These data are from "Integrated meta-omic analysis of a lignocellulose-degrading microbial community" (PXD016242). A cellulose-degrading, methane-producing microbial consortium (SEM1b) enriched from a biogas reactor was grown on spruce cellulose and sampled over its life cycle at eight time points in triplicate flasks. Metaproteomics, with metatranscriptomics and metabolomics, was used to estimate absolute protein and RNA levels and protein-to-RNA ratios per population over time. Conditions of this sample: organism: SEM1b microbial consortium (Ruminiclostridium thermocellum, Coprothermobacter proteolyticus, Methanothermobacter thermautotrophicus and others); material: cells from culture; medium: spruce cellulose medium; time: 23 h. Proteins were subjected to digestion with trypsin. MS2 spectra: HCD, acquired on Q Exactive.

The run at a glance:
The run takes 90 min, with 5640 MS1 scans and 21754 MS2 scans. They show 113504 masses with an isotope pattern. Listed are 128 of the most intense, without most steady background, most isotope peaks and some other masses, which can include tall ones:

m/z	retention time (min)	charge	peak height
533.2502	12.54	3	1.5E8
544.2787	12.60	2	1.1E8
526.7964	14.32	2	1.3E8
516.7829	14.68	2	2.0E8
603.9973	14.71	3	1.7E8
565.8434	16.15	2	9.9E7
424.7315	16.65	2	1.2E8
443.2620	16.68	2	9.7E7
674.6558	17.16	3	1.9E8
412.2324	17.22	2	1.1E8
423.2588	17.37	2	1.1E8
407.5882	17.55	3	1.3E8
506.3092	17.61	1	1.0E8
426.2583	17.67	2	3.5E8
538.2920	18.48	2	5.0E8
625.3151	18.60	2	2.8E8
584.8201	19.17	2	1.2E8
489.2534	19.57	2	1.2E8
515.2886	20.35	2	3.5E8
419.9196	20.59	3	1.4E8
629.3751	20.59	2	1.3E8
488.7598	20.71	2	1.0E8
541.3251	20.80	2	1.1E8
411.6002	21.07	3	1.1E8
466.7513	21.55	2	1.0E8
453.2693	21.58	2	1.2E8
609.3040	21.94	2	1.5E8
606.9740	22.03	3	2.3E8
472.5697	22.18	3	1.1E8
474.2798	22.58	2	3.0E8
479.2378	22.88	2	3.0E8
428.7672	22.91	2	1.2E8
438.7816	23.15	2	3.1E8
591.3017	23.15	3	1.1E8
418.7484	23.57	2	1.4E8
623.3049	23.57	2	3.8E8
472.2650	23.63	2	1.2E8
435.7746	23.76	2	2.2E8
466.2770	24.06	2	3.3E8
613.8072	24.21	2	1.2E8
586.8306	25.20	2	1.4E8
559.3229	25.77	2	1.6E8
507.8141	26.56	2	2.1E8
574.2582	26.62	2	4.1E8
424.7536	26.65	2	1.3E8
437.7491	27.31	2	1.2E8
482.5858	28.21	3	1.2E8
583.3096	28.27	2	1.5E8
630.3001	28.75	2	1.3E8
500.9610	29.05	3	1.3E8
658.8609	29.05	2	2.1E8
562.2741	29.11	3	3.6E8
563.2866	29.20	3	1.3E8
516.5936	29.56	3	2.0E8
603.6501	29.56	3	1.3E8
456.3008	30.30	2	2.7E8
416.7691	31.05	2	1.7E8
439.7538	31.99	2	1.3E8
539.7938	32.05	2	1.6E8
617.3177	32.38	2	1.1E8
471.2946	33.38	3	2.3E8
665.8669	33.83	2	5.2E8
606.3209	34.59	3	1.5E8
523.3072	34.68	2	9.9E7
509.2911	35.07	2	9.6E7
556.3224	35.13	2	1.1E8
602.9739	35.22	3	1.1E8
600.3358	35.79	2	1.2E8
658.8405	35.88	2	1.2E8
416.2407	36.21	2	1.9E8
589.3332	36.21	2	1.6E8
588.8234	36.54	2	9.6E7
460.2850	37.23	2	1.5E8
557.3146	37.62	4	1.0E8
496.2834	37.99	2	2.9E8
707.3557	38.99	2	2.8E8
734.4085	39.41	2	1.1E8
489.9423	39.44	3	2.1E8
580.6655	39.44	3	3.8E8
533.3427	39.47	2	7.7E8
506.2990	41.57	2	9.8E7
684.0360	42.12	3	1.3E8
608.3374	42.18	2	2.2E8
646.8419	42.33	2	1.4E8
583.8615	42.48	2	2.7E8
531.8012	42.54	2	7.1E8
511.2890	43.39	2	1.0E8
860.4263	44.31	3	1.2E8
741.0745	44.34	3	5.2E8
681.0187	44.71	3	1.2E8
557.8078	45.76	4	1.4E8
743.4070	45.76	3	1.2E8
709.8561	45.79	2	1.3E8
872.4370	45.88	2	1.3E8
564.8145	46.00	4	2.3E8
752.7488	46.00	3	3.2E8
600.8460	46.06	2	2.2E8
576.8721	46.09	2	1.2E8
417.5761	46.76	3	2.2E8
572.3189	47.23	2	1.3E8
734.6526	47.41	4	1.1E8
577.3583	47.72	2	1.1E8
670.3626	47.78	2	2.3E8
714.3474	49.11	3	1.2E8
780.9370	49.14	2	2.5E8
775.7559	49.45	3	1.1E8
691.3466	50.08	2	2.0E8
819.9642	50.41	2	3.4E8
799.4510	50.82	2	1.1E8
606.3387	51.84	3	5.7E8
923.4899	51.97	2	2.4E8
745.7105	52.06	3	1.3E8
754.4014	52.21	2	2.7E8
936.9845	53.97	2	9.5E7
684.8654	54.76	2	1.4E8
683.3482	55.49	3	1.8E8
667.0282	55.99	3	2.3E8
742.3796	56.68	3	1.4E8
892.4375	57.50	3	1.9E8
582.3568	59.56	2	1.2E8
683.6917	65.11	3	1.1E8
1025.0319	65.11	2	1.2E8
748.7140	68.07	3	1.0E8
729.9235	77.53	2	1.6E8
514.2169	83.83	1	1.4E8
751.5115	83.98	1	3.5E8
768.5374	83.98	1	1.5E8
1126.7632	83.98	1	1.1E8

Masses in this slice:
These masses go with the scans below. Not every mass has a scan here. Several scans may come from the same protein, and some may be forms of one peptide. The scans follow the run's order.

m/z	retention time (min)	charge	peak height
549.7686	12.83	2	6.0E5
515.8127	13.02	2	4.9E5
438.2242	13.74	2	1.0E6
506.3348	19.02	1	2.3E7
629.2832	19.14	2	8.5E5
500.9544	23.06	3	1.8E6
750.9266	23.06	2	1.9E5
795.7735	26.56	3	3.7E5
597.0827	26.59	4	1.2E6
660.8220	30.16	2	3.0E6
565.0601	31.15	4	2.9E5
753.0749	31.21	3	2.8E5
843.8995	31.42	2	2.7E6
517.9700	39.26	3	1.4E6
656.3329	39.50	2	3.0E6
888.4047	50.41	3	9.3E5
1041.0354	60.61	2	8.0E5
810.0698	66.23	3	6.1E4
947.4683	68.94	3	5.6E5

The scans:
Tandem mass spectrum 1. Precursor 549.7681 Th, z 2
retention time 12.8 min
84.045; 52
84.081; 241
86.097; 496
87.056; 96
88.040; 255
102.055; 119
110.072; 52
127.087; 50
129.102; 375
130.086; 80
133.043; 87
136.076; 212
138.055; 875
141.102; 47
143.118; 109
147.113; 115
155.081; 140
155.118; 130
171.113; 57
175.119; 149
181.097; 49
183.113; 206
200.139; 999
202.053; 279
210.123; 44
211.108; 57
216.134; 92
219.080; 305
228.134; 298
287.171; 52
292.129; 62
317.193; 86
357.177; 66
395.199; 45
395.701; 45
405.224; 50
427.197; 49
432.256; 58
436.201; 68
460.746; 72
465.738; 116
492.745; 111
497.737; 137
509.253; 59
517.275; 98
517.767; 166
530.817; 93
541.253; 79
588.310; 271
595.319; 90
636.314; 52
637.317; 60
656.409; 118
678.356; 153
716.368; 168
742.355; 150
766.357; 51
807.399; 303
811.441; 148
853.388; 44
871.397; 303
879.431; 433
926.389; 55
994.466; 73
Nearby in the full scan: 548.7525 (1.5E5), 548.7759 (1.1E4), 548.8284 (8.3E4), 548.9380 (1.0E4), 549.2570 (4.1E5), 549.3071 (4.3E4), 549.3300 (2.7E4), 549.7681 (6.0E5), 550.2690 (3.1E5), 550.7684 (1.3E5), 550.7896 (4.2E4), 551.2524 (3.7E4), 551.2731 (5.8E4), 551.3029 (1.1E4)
Peaks accounted for: 147.11 y1 | 432.26 y3 | 595.32 y4 | 742.36 y5 | 871.40 y6 | 436.20 y6++ | 492.75 y7++ | 228.13 b2 | 357.18 b3 | 129.10 y1-H2O | 130.09 y1-NH3 | 678.36 y5-CH4SO | 807.40 y6-CH4SO | 853.39 y6-H2O | 427.20 y6-H2O++ | 460.75 y7-CH4SO++ | 210.12 b2-H2O | 211.11 b2-NH3 | 87.06 a1 | 200.14 a2 | 517.77 parent-CH4SO++ | 541.25 parent-NH3++ | 84.05 imm. E-H2O | 84.08 imm. K-NH3 | 86.10 imm. L/I | 102.06 imm. E | 136.08 imm. Y
Possible identities:
1) NLEM(ox)YREK - fairly confident, 95%
Protein: Glyceraldehyde-3-phosphate dehydrogenase (gap, O27090, Methanothermobacter thermautotrophicus)

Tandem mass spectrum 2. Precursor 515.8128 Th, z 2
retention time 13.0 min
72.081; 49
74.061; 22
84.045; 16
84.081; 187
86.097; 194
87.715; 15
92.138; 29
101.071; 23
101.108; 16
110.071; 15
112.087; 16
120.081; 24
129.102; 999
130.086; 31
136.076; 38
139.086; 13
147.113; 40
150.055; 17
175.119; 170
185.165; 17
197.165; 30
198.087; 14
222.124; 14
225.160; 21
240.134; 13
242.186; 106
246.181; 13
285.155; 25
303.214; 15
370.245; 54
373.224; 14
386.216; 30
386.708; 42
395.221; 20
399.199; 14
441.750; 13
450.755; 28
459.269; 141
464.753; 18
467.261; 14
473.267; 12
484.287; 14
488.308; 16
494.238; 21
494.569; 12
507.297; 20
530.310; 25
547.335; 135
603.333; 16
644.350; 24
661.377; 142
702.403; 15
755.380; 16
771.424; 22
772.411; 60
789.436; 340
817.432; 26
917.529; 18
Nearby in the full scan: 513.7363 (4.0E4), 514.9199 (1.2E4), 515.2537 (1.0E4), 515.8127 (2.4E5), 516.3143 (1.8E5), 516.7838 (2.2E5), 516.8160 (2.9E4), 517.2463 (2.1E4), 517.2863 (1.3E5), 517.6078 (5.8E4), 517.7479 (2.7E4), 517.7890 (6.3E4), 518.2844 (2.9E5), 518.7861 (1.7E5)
Peaks accounted for: 175.12 y1 | 303.21 y2 | 547.34 y4 | 661.38 y5 | 789.44 y6 | 395.22 y6++ | 917.53 y7 | 459.27 y7++ | 242.19 b2 | 370.25 b3 | 484.29 b4 | 530.31 y4-NH3 | 644.35 y5-NH3 | 772.41 y6-NH3 | 386.71 y6-NH3++ | 450.76 y7-NH3++ | 225.16 b2-NH3 | 467.26 b4-NH3 | 507.30 parent-NH3++ | 373.22 PFK internal | 84.05 imm. Q-NH3 | 84.08 imm. K-NH3 | 86.10 imm. L/I | 101.07 imm. Q | 101.11 imm. K | 112.09 imm. R-NH3 | 120.08 imm. F
Possible identities:
1) LKQNPFKR - confident, 99%
Protein: L-fucose isomerase (COPRO5265_0283, B5Y7A3, Coprothermobacter proteolyticus)
Further peaks fit a co-eluting peptide: SKDVDEIVK (2+, m/z 516.78): 147.11 y1 | 246.18 y2 | 488.31 y4 | 603.33 y5 | 702.40 y6 | 817.43 y7

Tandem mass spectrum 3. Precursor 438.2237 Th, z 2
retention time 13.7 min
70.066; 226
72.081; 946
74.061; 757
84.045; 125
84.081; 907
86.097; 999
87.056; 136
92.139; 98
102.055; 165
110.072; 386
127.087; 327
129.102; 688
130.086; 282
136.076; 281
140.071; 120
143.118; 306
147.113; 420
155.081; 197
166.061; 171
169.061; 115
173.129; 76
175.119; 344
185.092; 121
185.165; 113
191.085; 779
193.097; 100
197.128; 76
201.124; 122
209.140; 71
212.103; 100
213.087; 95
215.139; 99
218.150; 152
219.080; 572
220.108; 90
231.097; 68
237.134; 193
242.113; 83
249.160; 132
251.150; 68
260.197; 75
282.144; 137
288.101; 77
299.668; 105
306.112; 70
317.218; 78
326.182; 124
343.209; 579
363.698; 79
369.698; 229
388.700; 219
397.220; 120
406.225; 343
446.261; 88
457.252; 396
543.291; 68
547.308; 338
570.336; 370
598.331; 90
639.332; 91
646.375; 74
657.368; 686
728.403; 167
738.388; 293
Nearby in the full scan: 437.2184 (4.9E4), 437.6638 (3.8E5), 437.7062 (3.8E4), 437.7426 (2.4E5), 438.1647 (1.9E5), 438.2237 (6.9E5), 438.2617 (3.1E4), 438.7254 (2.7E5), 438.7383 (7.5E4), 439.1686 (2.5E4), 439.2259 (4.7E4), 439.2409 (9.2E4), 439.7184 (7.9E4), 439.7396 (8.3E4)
Peaks accounted for: 175.12 y1 | 343.21 y3 | 457.25 y4 | 570.34 y5 | 657.37 y6 | 728.40 y7 | 219.08 b2 | 306.11 b3 | 326.18 y3-NH3 | 155.08 b2-CH4SO | 242.11 b3-CH4SO | 288.10 b3-H2O | 191.09 a2 | 406.23 parent-CH4SO++ | 70.07 imm. P | 86.10 imm. L/I | 87.06 imm. N
Possible identities:
1) M(ox)ASLNPAR - confident, 99%
Protein: N-acetylglucosamine-6-phosphate deacetylase (SAMN05660923_02428, A0A1H3C9K8, Tepidimicrobium xylanilyticum)

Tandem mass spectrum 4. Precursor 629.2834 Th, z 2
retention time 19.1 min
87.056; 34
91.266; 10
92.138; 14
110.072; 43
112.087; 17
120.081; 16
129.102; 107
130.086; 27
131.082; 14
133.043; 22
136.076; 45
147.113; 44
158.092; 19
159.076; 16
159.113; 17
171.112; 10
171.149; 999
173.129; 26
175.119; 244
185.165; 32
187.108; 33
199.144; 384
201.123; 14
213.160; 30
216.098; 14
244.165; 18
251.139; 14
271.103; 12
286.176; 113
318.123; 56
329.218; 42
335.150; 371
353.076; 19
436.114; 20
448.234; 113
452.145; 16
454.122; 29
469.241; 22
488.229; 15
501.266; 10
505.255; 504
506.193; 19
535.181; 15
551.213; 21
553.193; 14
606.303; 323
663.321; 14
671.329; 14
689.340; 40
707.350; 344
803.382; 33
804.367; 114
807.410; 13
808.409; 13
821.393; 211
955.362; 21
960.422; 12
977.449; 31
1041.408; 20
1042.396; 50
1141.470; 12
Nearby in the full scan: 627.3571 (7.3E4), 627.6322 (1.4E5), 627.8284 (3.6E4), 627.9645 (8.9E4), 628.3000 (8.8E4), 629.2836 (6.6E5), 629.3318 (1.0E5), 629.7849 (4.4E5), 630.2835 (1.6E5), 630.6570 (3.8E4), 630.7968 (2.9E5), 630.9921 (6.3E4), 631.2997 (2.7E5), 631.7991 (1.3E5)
Peaks accounted for: 175.12 y1 | 335.15 y2 | 448.23 y3 | 505.26 y4 | 606.30 y5 | 707.35 y6 | 821.39 y7 | 199.14 b2 | 286.18 b3 | 551.21 b5 | 158.09 y1-NH3 | 318.12 y2-NH3 | 488.23 y4-NH3 | 689.34 y6-H2O | 803.38 y7-H2O | 804.37 y7-NH3 | 955.36 y8-NH3 | 1041.41 y9-H2O | 1042.40 y9-NH3 | 1141.47 y10-NH3 | 171.15 a2 | 131.08 TG-CO internal | 159.08 TG internal | 159.11 VS-CO internal | 171.11 GL internal | 187.11 VS internal | 216.10 NT internal | 353.08 SC(triox)N internal | 452.15 VSC(triox)N internal | 454.12 SC(triox)NT internal | 87.06 imm. N | 112.09 imm. R-NH3 | 133.04 imm. C(cam)
Possible identities:
1) VVSC(triox)NTTGLC(cam)R - fairly confident, 90%
Protein: Glyceraldehyde-3-phosphate dehydrogenase (gap, O27090, Methanothermobacter thermautotrophicus)

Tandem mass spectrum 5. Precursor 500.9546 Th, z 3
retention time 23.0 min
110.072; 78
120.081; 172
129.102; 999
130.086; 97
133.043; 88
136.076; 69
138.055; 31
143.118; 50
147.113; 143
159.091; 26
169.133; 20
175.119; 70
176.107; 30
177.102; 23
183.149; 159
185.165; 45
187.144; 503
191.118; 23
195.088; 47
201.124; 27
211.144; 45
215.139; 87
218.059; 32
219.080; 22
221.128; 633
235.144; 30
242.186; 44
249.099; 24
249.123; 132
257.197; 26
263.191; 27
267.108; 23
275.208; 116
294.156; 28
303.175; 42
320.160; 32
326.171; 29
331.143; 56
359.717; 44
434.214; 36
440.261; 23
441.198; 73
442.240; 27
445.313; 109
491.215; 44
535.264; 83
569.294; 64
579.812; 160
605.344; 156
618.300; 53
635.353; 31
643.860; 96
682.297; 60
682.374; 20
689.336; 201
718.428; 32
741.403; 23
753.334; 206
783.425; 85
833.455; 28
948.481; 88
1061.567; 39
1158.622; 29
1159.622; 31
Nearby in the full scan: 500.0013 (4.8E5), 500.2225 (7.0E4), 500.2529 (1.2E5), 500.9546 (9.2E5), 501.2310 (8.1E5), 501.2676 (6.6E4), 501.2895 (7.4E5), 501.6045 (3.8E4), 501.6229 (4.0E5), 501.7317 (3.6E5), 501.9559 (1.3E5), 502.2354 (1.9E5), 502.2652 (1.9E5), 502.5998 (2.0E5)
Peaks accounted for: 147.11 y1 | 275.21 y2 | 445.31 y4 | 605.34 y5 | 303.18 y5++ | 718.43 y6 | 359.72 y6++ | 833.46 y7 | 948.48 y8 | 1061.57 y9 | 1158.62 y10 | 579.81 y10++ | 643.86 y11++ | 215.14 b2 | 783.43 b7 | 129.10 y1-H2O | 130.09 y1-NH3 | 257.20 y2-H2O | 635.35 y11-NH3++ | 187.14 a2 | 326.17 PID internal | 331.14 LC(cam)G internal | 441.20 PIDD internal | 133.04 imm. C(cam) | 1159.62 y10 isotope
Possible identities:
1) TLKPIDDLC(cam)GIKK - confident, 99%
Protein: Glyceraldehyde-3-phosphate dehydrogenase (gap, O27090, Methanothermobacter thermautotrophicus)

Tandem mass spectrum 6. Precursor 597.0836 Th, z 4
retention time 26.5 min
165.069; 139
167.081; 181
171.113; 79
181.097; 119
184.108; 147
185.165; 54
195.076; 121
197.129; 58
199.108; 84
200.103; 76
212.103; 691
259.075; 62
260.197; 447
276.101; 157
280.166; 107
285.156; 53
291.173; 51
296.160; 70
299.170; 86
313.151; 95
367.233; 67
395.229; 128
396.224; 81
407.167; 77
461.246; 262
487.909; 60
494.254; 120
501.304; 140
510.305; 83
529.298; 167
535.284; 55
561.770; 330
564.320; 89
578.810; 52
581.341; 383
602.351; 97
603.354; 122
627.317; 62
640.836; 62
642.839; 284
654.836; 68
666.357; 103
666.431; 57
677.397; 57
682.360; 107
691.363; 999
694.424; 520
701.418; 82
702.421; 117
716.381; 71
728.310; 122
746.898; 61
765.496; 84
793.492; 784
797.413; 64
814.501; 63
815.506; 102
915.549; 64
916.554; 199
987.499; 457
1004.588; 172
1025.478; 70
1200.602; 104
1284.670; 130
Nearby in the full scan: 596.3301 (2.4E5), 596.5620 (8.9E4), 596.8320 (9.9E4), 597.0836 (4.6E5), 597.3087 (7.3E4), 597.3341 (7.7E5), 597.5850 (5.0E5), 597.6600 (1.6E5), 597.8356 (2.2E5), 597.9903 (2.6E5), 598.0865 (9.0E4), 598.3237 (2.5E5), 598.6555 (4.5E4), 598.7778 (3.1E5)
Peaks accounted for: 260.20 y2 | 529.30 y5 | 666.36 y6 | 987.50 y9 | 494.25 y9++ | 1284.67 y12 | 642.84 y12++ | 691.36 y13++ | 461.25 y13+++ | 510.31 b5 | 581.34 b6 | 291.17 b6++ | 694.42 b7 | 793.49 b8 | 1004.59 b10 | 682.36 y13-H2O++ | 564.32 b6-NH3 | 677.40 b7-NH3 | 666.43 a7 | 765.50 a8 | 171.11 PT-CO internal | 181.10 PT-H2O internal | 184.11 PN-CO internal | 197.13 VP internal | 199.11 PT internal | 212.10 PN internal | 296.16 PPT internal | 299.17 INA internal | 395.23 PPTV internal | 396.22 PINA internal | 407.17 HGPD internal
Possible identities:
1) KGPINAIVPNPPTVPSHHGPDLK - fairly confident, 90%
Protein: Glyceraldehyde-3-phosphate dehydrogenase (gap, O27090, Methanothermobacter thermautotrophicus)

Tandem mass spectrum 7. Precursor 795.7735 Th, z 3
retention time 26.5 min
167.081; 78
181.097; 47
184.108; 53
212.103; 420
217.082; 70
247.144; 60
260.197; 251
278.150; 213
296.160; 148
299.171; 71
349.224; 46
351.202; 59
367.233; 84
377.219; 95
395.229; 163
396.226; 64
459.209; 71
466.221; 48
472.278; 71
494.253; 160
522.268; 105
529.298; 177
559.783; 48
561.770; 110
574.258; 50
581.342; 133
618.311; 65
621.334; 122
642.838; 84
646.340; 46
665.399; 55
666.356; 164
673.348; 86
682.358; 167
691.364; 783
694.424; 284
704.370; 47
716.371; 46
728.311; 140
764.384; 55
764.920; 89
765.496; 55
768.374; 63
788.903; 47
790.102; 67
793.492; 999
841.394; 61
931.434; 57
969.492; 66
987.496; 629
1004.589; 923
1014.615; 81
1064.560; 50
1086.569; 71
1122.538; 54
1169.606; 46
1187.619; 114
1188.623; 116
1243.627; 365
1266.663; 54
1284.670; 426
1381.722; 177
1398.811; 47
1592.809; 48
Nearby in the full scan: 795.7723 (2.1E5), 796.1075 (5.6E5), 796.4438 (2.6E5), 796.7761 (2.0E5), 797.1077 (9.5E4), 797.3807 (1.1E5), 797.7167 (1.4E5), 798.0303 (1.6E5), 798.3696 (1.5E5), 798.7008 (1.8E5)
The same neutral mass as scan 6, in a different charge state and at about the same time. Recurring here: scan 6's y2, y5, y6, y9, y9++, y12, y12++ and y13++.
Peaks accounted for: 260.20 y2 | 472.28 y4 | 529.30 y5 | 666.36 y6 | 987.50 y9 | 494.25 y9++ | 1086.57 y10 | 1187.62 y11 | 1284.67 y12 | 642.84 y12++ | 1381.72 y13 | 691.36 y13++ | 1592.81 y15 | 581.34 b6 | 694.42 b7 | 793.49 b8 | 1004.59 b10 | 1398.81 b14 | 969.49 y9-H2O | 1169.61 y11-H2O | 1266.66 y12-H2O | 682.36 y13-H2O++ | 247.14 b5-NH3++ | 765.50 a8 | 790.10 parent-NH3+++ | 184.11 PN-CO internal | 212.10 PN internal | 278.15 PPT-H2O internal | 296.16 PPT internal | 299.17 INA internal | 395.23 PPTV internal | 396.23 PINA internal | 459.21 PSHH internal | 1188.62 y11 isotope
Possible identities:
1) KGPINAIVPNPPTVPSHHGPDLK - confident, 99%
Protein: Glyceraldehyde-3-phosphate dehydrogenase (gap, O27090, Methanothermobacter thermautotrophicus)

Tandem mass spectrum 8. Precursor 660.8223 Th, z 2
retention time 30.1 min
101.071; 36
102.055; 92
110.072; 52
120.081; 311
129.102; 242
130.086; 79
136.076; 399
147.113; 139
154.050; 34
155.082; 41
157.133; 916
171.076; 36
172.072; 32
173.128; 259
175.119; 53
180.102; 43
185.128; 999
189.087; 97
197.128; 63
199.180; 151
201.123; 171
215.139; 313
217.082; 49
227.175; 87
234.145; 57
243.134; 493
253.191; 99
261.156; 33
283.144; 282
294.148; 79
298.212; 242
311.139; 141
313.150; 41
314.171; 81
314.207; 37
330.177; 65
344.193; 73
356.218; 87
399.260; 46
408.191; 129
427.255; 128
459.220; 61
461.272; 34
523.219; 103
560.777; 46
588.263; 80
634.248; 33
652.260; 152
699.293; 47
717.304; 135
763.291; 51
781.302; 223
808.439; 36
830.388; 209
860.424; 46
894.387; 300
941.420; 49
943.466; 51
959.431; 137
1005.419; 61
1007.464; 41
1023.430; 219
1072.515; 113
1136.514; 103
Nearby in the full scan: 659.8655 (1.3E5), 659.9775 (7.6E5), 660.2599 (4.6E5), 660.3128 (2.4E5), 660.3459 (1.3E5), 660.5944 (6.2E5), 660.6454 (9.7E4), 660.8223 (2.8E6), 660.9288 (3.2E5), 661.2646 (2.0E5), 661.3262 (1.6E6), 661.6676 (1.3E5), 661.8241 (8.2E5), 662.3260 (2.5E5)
Peaks accounted for: 147.11 y1 | 294.15 y2 | 408.19 y3 | 523.22 y4 | 652.26 y5 | 781.30 y6 | 894.39 y7 | 1023.43 y8 | 1136.51 y9 | 185.13 b2 | 298.21 b3 | 427.26 b4 | 129.10 y1-H2O | 130.09 y1-NH3 | 344.19 y3-CH4SO | 459.22 y4-CH4SO | 588.26 y5-CH4SO | 634.25 y5-H2O | 717.30 y6-CH4SO | 763.29 y6-H2O | 830.39 y7-CH4SO | 959.43 y8-CH4SO | 1005.42 y8-H2O | 1072.52 y9-CH4SO | 157.13 a2 | 399.26 a4 | 199.18 LL-CO internal | 215.14 LE-CO internal | 227.18 LL internal | 243.13 LE internal | 356.22 LLE internal | 102.06 imm. E
Possible identities:
1) ALLELEEDNM(ox)K - confident, 99%
Protein: Glyceraldehyde-3-phosphate dehydrogenase (gap, O27090, Methanothermobacter thermautotrophicus)

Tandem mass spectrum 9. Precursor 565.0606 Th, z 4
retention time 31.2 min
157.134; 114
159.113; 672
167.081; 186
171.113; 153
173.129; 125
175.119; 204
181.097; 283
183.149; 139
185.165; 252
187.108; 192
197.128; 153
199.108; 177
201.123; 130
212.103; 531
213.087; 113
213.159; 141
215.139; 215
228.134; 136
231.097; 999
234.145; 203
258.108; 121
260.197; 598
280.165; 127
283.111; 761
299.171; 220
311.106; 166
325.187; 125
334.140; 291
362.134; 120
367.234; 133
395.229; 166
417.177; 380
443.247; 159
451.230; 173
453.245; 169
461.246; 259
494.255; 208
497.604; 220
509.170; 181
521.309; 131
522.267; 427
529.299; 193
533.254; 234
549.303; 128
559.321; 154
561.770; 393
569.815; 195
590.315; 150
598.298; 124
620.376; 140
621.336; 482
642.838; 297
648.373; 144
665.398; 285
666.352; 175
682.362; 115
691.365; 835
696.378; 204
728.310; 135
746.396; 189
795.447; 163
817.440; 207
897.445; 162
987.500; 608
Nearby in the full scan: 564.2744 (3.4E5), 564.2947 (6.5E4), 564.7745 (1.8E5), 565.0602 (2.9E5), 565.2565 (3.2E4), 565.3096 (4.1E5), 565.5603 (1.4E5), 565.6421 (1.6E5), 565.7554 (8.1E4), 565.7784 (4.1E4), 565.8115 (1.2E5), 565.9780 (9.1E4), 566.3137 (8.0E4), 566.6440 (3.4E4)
Relative to scan 7, this peptide measures about 128.09 Da lighter. Shared peaks include that scan's y2, y5, y6, y9, y9++, y12++ and y13++. Shifted by that mass: scan 7's b6 to 453.25 (b5 here), b8 to 665.40 (b7 here).
Peaks accounted for: 260.20 y2 | 529.30 y5 | 666.35 y6 | 987.50 y9 | 494.26 y9++ | 642.84 y12++ | 691.37 y13++ | 461.25 y13+++ | 453.25 b5 | 665.40 b7 | 682.36 y13-H2O++ | 549.30 b6-NH3 | 648.37 b7-NH3 | 299.17 INA internal | 325.19 PIN internal | 395.23 PPTV internal
Possible identities:
1) GPINAIVPNPPTVPSHHGPDLK - fairly confident, 90%
Protein: Glyceraldehyde-3-phosphate dehydrogenase (gap, O27090, Methanothermobacter thermautotrophicus)

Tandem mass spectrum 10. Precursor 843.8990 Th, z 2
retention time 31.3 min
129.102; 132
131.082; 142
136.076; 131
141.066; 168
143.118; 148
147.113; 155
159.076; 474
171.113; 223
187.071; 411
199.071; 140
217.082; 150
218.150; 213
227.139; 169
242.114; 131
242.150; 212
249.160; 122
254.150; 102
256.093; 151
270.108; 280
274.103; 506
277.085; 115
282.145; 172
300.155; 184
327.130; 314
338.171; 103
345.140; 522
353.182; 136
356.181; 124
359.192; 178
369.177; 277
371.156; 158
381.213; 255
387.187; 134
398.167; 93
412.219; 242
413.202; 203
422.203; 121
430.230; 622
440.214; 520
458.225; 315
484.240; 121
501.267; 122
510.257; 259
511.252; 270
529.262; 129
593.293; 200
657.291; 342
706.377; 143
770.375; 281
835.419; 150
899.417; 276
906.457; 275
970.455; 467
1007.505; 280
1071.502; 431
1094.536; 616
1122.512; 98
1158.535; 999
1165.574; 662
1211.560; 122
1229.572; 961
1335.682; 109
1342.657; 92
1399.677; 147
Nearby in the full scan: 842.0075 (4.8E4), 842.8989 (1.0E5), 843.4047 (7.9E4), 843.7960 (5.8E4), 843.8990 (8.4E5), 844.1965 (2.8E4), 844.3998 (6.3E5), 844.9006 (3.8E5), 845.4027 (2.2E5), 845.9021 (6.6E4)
Peaks accounted for: 147.11 y1 | 218.15 y2 | 381.21 y3 | 510.26 y4 | 657.29 y5 | 770.38 y6 | 899.42 y7 | 970.46 y8 | 1071.50 y9 | 1158.54 y10 | 1229.57 y11 | 1342.66 y12 | 1399.68 y13 | 159.08 b2 | 345.14 b4 | 458.23 b5 | 529.26 b6 | 129.10 y1-H2O | 593.29 y5-CH4SO | 706.38 y6-CH4SO | 835.42 y7-CH4SO | 906.46 y8-CH4SO | 1007.51 y9-CH4SO | 1094.54 y10-CH4SO | 1165.57 y11-CH4SO | 1211.56 y11-H2O | 1335.68 y13-CH4SO | 141.07 b2-H2O | 270.11 b3-H2O | 327.13 b4-H2O | 440.21 b5-H2O | 511.25 b6-H2O | 131.08 a2 | 430.23 a5 | 501.27 a6 | 143.12 GL-CO internal | 171.11 GL internal | 187.07 EG internal | 199.07 SE-H2O internal | 217.08 SE internal | 242.15 GLA internal | 256.09 SEG-H2O internal | 274.10 SEG internal | 277.09 M(ox)E internal | 282.15 EGL-H2O internal | 300.16 EGL internal | 387.19 SEGL internal | 136.08 imm. Y
Possible identities:
1) ASEGLASTAEIM(ox)EYAK - confident, 99%
Protein: Glyceraldehyde-3-phosphate dehydrogenase (gap, O27090, Methanothermobacter thermautotrophicus)

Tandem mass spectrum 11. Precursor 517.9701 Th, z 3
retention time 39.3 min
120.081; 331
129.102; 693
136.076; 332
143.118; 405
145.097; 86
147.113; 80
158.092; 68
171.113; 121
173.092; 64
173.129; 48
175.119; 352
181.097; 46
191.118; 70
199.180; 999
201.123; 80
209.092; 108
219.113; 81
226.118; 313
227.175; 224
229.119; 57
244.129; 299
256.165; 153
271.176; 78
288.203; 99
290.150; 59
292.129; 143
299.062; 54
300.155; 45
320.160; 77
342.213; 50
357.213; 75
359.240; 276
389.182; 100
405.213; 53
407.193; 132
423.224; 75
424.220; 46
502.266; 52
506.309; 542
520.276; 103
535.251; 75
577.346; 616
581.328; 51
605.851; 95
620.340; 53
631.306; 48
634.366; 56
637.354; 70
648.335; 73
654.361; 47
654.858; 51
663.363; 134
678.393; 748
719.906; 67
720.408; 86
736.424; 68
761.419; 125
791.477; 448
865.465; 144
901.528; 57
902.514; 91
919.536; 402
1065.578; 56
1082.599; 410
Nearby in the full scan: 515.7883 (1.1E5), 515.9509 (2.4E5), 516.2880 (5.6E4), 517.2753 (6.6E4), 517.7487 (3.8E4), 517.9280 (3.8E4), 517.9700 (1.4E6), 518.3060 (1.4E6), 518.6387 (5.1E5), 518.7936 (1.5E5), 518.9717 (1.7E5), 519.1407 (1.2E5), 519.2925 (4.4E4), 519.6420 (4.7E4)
Peaks accounted for: 175.12 y1 | 288.20 y2 | 359.24 y3 | 506.31 y4 | 577.35 y5 | 678.39 y6 | 791.48 y7 | 919.54 y8 | 1082.60 y9 | 605.85 y10++ | 663.36 y11++ | 719.91 y12++ | 227.18 b2 | 761.42 b6 | 158.09 y1-NH3 | 271.18 y2-NH3 | 342.21 y3-NH3 | 901.53 y8-H2O | 902.51 y8-NH3 | 1065.58 y9-NH3 | 654.36 y11-H2O++ | 199.18 a2 | 145.10 TA-CO internal | 173.09 TA internal | 191.12 AF-CO internal | 201.12 ID-CO internal | 219.11 AF internal | 229.12 ID internal | 244.13 DK internal | 290.15 AFA internal | 292.13 YQ internal | 320.16 TAF internal | 357.21 IDK internal | 405.21 YQL internal | 407.19 DKY internal | 520.28 IDKY internal | 535.25 DKYQ internal | 120.08 imm. F | 136.08 imm. Y | 654.86 y11-H2O++ isotope | 720.41 y12++ isotope
Possible identities:
1) IIDKYQLTAFALR - confident, 99%
Protein: L-fucose isomerase (COPRO5265_0283, B5Y7A3, Coprothermobacter proteolyticus)

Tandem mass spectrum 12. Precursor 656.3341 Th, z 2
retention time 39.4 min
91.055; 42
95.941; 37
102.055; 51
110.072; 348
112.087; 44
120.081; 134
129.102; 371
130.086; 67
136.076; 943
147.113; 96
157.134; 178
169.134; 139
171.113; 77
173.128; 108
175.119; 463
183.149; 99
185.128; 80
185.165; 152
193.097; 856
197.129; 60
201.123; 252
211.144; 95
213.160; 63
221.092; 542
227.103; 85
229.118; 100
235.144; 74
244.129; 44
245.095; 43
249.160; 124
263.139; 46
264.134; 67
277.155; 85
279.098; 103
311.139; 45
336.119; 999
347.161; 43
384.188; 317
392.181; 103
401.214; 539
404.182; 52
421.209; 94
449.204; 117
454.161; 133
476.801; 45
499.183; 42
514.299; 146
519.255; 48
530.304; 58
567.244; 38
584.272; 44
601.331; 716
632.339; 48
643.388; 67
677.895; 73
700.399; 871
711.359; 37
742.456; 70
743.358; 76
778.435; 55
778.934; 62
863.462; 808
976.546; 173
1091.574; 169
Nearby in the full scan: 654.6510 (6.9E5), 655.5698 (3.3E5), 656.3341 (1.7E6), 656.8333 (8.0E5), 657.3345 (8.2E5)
Peaks accounted for: 175.12 y1 | 401.21 y3 | 514.30 y4 | 601.33 y5 | 700.40 y6 | 863.46 y7 | 976.55 y8 | 1091.57 y9 | 221.09 b2 | 336.12 b3 | 449.20 b4 | 384.19 y3-NH3 | 193.10 a2 | 421.21 a4 | 173.13 SI-CO internal | 183.15 IP-CO internal | 201.12 SI internal | 211.14 IP internal | 227.10 PE internal | 229.12 DL internal | 235.14 YV-CO internal | 249.16 LY-CO internal | 263.14 YV internal | 277.16 LY internal | 279.10 YD internal | 392.18 YDL internal | 102.06 imm. E | 112.09 imm. R-NH3 | 136.08 imm. Y
Possible identities:
1) GYDLYVSIPER - confident, 99%
Protein: Glyceraldehyde-3-phosphate dehydrogenase (gap, O27090, Methanothermobacter thermautotrophicus)

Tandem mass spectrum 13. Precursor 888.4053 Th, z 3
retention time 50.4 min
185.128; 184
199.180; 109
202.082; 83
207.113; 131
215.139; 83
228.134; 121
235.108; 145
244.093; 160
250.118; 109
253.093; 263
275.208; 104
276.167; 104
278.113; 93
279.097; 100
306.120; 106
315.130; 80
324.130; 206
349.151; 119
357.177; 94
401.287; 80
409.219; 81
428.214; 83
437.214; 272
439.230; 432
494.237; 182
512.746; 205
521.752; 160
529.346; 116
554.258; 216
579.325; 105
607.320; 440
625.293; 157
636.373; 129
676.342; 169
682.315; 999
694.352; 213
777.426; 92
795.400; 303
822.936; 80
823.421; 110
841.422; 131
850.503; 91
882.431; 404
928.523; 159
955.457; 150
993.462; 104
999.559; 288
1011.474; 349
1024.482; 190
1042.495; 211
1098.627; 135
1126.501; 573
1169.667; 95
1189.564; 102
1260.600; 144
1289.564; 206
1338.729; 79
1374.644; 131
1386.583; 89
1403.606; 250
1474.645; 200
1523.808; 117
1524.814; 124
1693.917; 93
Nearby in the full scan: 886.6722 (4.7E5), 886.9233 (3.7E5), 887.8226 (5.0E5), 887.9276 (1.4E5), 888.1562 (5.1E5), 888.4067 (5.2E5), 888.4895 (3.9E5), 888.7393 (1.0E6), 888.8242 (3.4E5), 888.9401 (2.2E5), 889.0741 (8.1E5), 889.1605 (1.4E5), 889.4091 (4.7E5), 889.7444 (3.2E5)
Peaks accounted for: 276.17 y2 | 439.23 y3 | 554.26 y4 | 625.29 y5 | 682.32 y6 | 795.40 y7 | 882.43 y8 | 1011.47 y9 | 1126.50 y10 | 1289.56 y11 | 1403.61 y12 | 1474.65 y13 | 253.09 b2 | 324.13 b3 | 437.21 b4 | 494.24 b5 | 607.32 b6 | 694.35 b7 | 841.42 b8 | 955.46 b9 | 1042.50 b10 | 521.75 b10++ | 1189.56 b11 | 1260.60 b12 | 1374.64 b13 | 993.46 y9-H2O | 1386.58 y12-NH3 | 306.12 b3-H2O | 676.34 b7-H2O | 1024.48 b10-H2O | 512.75 b10-H2O++ | 409.22 a4 | 579.33 a6 | 185.13 AI internal | 202.08 NS internal | 207.11 SF-CO internal | 235.11 SF internal | 244.09 GAD internal | 250.12 NY-CO internal | 278.11 NY internal | 279.10 YD internal | 349.15 SFN internal | 357.18 DAIG internal
Possible identities:
1) HDAIGLSFNSFANYDESLGADYTR - confident, 99%
Protein: Glyceraldehyde-3-phosphate dehydrogenase (gap, O27090, Methanothermobacter thermautotrophicus)

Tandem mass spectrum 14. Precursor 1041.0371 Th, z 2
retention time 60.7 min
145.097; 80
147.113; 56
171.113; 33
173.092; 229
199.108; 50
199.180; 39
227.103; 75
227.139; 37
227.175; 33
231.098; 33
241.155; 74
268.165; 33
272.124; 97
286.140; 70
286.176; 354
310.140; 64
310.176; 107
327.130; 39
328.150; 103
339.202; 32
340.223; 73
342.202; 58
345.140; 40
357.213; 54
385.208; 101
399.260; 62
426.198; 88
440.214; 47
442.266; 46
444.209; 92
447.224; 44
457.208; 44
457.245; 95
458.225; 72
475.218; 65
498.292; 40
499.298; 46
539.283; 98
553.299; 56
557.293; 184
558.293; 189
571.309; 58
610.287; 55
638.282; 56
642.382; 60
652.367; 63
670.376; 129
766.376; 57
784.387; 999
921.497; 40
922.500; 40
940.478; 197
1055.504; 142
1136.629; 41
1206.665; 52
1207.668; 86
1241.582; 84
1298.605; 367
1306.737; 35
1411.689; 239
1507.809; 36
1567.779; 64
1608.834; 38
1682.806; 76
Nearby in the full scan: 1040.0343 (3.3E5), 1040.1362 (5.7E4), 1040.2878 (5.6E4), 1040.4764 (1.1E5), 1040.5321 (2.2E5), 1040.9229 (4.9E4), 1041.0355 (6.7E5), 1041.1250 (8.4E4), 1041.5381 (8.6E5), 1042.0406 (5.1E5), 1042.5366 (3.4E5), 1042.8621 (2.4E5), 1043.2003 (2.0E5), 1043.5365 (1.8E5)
Peaks accounted for: 147.11 y1 | 310.18 y2 | 457.25 y3 | 558.29 y4 | 784.39 y6 | 940.48 y8 | 1055.50 y9 | 1241.58 y10 | 1298.61 y11 | 1411.69 y12 | 1567.78 y14 | 1682.81 y15 | 173.09 b2 | 286.18 b3 | 399.26 b4 | 571.31 b6 | 670.38 b7 | 440.21 y3-NH3 | 766.38 y6-H2O | 268.17 b3-H2O | 553.30 b6-H2O | 652.37 b7-H2O | 145.10 a2 | 642.38 a7 | 171.11 IG internal | 199.11 PE-CO internal | 199.18 II-CO internal | 227.10 PE internal | 227.18 II internal | 231.10 ET internal | 272.12 DGV internal | 286.14 IDG internal | 310.14 PET-H2O internal | 328.15 PET internal | 342.20 IID internal | 385.21 IDGV internal | 475.22 PETF internal | 638.28 PETFY internal
Possible identities:
1) TAIIDGVIGWDGVPETFYK - leaning, 75%

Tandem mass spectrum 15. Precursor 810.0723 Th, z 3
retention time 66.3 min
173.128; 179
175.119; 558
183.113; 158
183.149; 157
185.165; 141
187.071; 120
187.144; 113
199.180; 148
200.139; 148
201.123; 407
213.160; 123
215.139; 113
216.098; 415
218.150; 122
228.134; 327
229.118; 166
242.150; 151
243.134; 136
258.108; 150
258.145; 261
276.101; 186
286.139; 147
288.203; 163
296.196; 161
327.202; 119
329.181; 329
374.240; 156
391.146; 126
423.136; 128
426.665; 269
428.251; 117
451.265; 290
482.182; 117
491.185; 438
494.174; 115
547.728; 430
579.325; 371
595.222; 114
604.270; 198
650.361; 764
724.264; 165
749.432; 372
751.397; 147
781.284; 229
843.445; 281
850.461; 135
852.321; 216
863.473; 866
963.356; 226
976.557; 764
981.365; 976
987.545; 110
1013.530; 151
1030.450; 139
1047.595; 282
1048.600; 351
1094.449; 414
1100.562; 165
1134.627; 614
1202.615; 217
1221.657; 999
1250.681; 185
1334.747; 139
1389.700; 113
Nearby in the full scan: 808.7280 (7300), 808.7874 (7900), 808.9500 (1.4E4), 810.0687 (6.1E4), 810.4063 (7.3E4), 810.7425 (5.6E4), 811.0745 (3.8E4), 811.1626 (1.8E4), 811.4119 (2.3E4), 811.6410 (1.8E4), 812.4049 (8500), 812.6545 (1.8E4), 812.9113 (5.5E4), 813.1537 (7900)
Peaks accounted for: 175.12 y1 | 288.20 y2 | 451.27 y3 | 579.33 y4 | 650.36 y5 | 749.43 y6 | 863.47 y7 | 976.56 y8 | 1047.60 y9 | 1134.63 y10 | 1221.66 y11 | 1334.75 y12 | 276.10 b2 | 423.14 b3 | 494.17 b4 | 595.22 b5 | 724.26 b6 | 781.28 b7 | 852.32 b8 | 981.37 b9 | 1094.45 b10 | 963.36 b9-H2O | 1030.45 b10-CH4SO | 173.13 LS-CO internal | 183.11 LS-H2O internal | 187.07 EG internal | 200.14 LN-CO internal | 201.12 LS internal | 215.14 EL-CO internal | 228.13 LN internal | 243.13 EL internal | 258.11 EGA internal | 327.20 LNV internal | 1048.60 y9 isotope
Possible identities:
1) M(ox)QM(ox)ATEGAELLSSALNVAQYLR - confident, 99%
Protein: Arginine decarboxylase (COPRO5265_0657, B5Y8A8, Coprothermobacter proteolyticus)

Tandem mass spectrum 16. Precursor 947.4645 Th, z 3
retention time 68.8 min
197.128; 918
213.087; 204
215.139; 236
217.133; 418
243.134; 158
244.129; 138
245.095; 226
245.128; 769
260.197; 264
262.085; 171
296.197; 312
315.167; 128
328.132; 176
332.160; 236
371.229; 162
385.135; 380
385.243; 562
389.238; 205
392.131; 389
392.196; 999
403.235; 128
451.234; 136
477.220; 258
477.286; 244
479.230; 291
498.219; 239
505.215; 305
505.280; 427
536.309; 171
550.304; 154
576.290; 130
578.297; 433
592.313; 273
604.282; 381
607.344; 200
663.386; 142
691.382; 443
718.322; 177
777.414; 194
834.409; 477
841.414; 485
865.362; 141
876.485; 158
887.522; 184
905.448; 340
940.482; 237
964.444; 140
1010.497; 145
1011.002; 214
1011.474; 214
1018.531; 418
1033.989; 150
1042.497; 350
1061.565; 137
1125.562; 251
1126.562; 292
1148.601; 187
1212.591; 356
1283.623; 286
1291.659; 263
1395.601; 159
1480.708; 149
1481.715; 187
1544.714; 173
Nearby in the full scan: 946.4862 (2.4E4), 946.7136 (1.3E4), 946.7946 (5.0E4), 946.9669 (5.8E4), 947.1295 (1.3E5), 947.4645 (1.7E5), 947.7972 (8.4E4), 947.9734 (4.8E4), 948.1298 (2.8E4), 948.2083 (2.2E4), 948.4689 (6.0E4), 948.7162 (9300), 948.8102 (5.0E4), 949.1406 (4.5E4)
Peaks accounted for: no ion series assigned
Possible identities: unassigned

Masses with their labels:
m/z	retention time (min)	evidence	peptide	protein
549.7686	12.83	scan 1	NLEM(ox)YREK	gap
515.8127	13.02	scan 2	LKQNPFKR	L-fucose isomerase (B5Y7A3)
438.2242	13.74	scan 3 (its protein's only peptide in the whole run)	M(ox)ASLNPAR	N-acetylglucosamine-6-phosphate deacetylase (A0A1H3C9K8) (rests on one peptide)
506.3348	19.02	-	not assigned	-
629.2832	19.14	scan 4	VVSC(triox)NTTGLC(cam)R	gap
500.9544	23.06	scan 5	TLKPIDDLC(cam)GIKK	gap
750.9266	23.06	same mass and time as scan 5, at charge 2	TLKPIDDLC(cam)GIKK	gap
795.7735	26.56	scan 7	KGPINAIVPNPPTVPSHHGPDLK	gap
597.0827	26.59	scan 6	KGPINAIVPNPPTVPSHHGPDLK	gap
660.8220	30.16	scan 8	ALLELEEDNM(ox)K	gap
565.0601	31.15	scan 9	GPINAIVPNPPTVPSHHGPDLK	gap
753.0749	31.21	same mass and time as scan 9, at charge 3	GPINAIVPNPPTVPSHHGPDLK	gap
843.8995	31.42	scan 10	ASEGLASTAEIM(ox)EYAK	gap
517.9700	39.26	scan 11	IIDKYQLTAFALR	L-fucose isomerase (B5Y7A3)
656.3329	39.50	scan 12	GYDLYVSIPER	gap
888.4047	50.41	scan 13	HDAIGLSFNSFANYDESLGADYTR	gap
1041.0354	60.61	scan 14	TAIIDGVIGWDGVPETFYK (uncertain)	-
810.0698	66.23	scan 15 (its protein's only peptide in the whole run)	M(ox)QM(ox)ATEGAELLSSALNVAQYLR	Arginine decarboxylase (B5Y8A8) (rests on one peptide)
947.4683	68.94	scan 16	not assigned	-

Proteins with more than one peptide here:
- Scans 1, 4, 5, 6, 7, 8, 9, 10, 12 and 13: 9 peptides of Glyceraldehyde-3-phosphate dehydrogenase (gap, O27090, Methanothermobacter thermautotrophicus). These scans cover residues 47-57, 94-101, 113-160, 177-199, 252-267 and 315-325 of its 337 residues.
- Scans 2 and 11: 2 peptides of L-fucose isomerase (COPRO5265_0283, B5Y7A3, Coprothermobacter proteolyticus). These scans cover residues 178-190 and 326-333 of its 361 residues.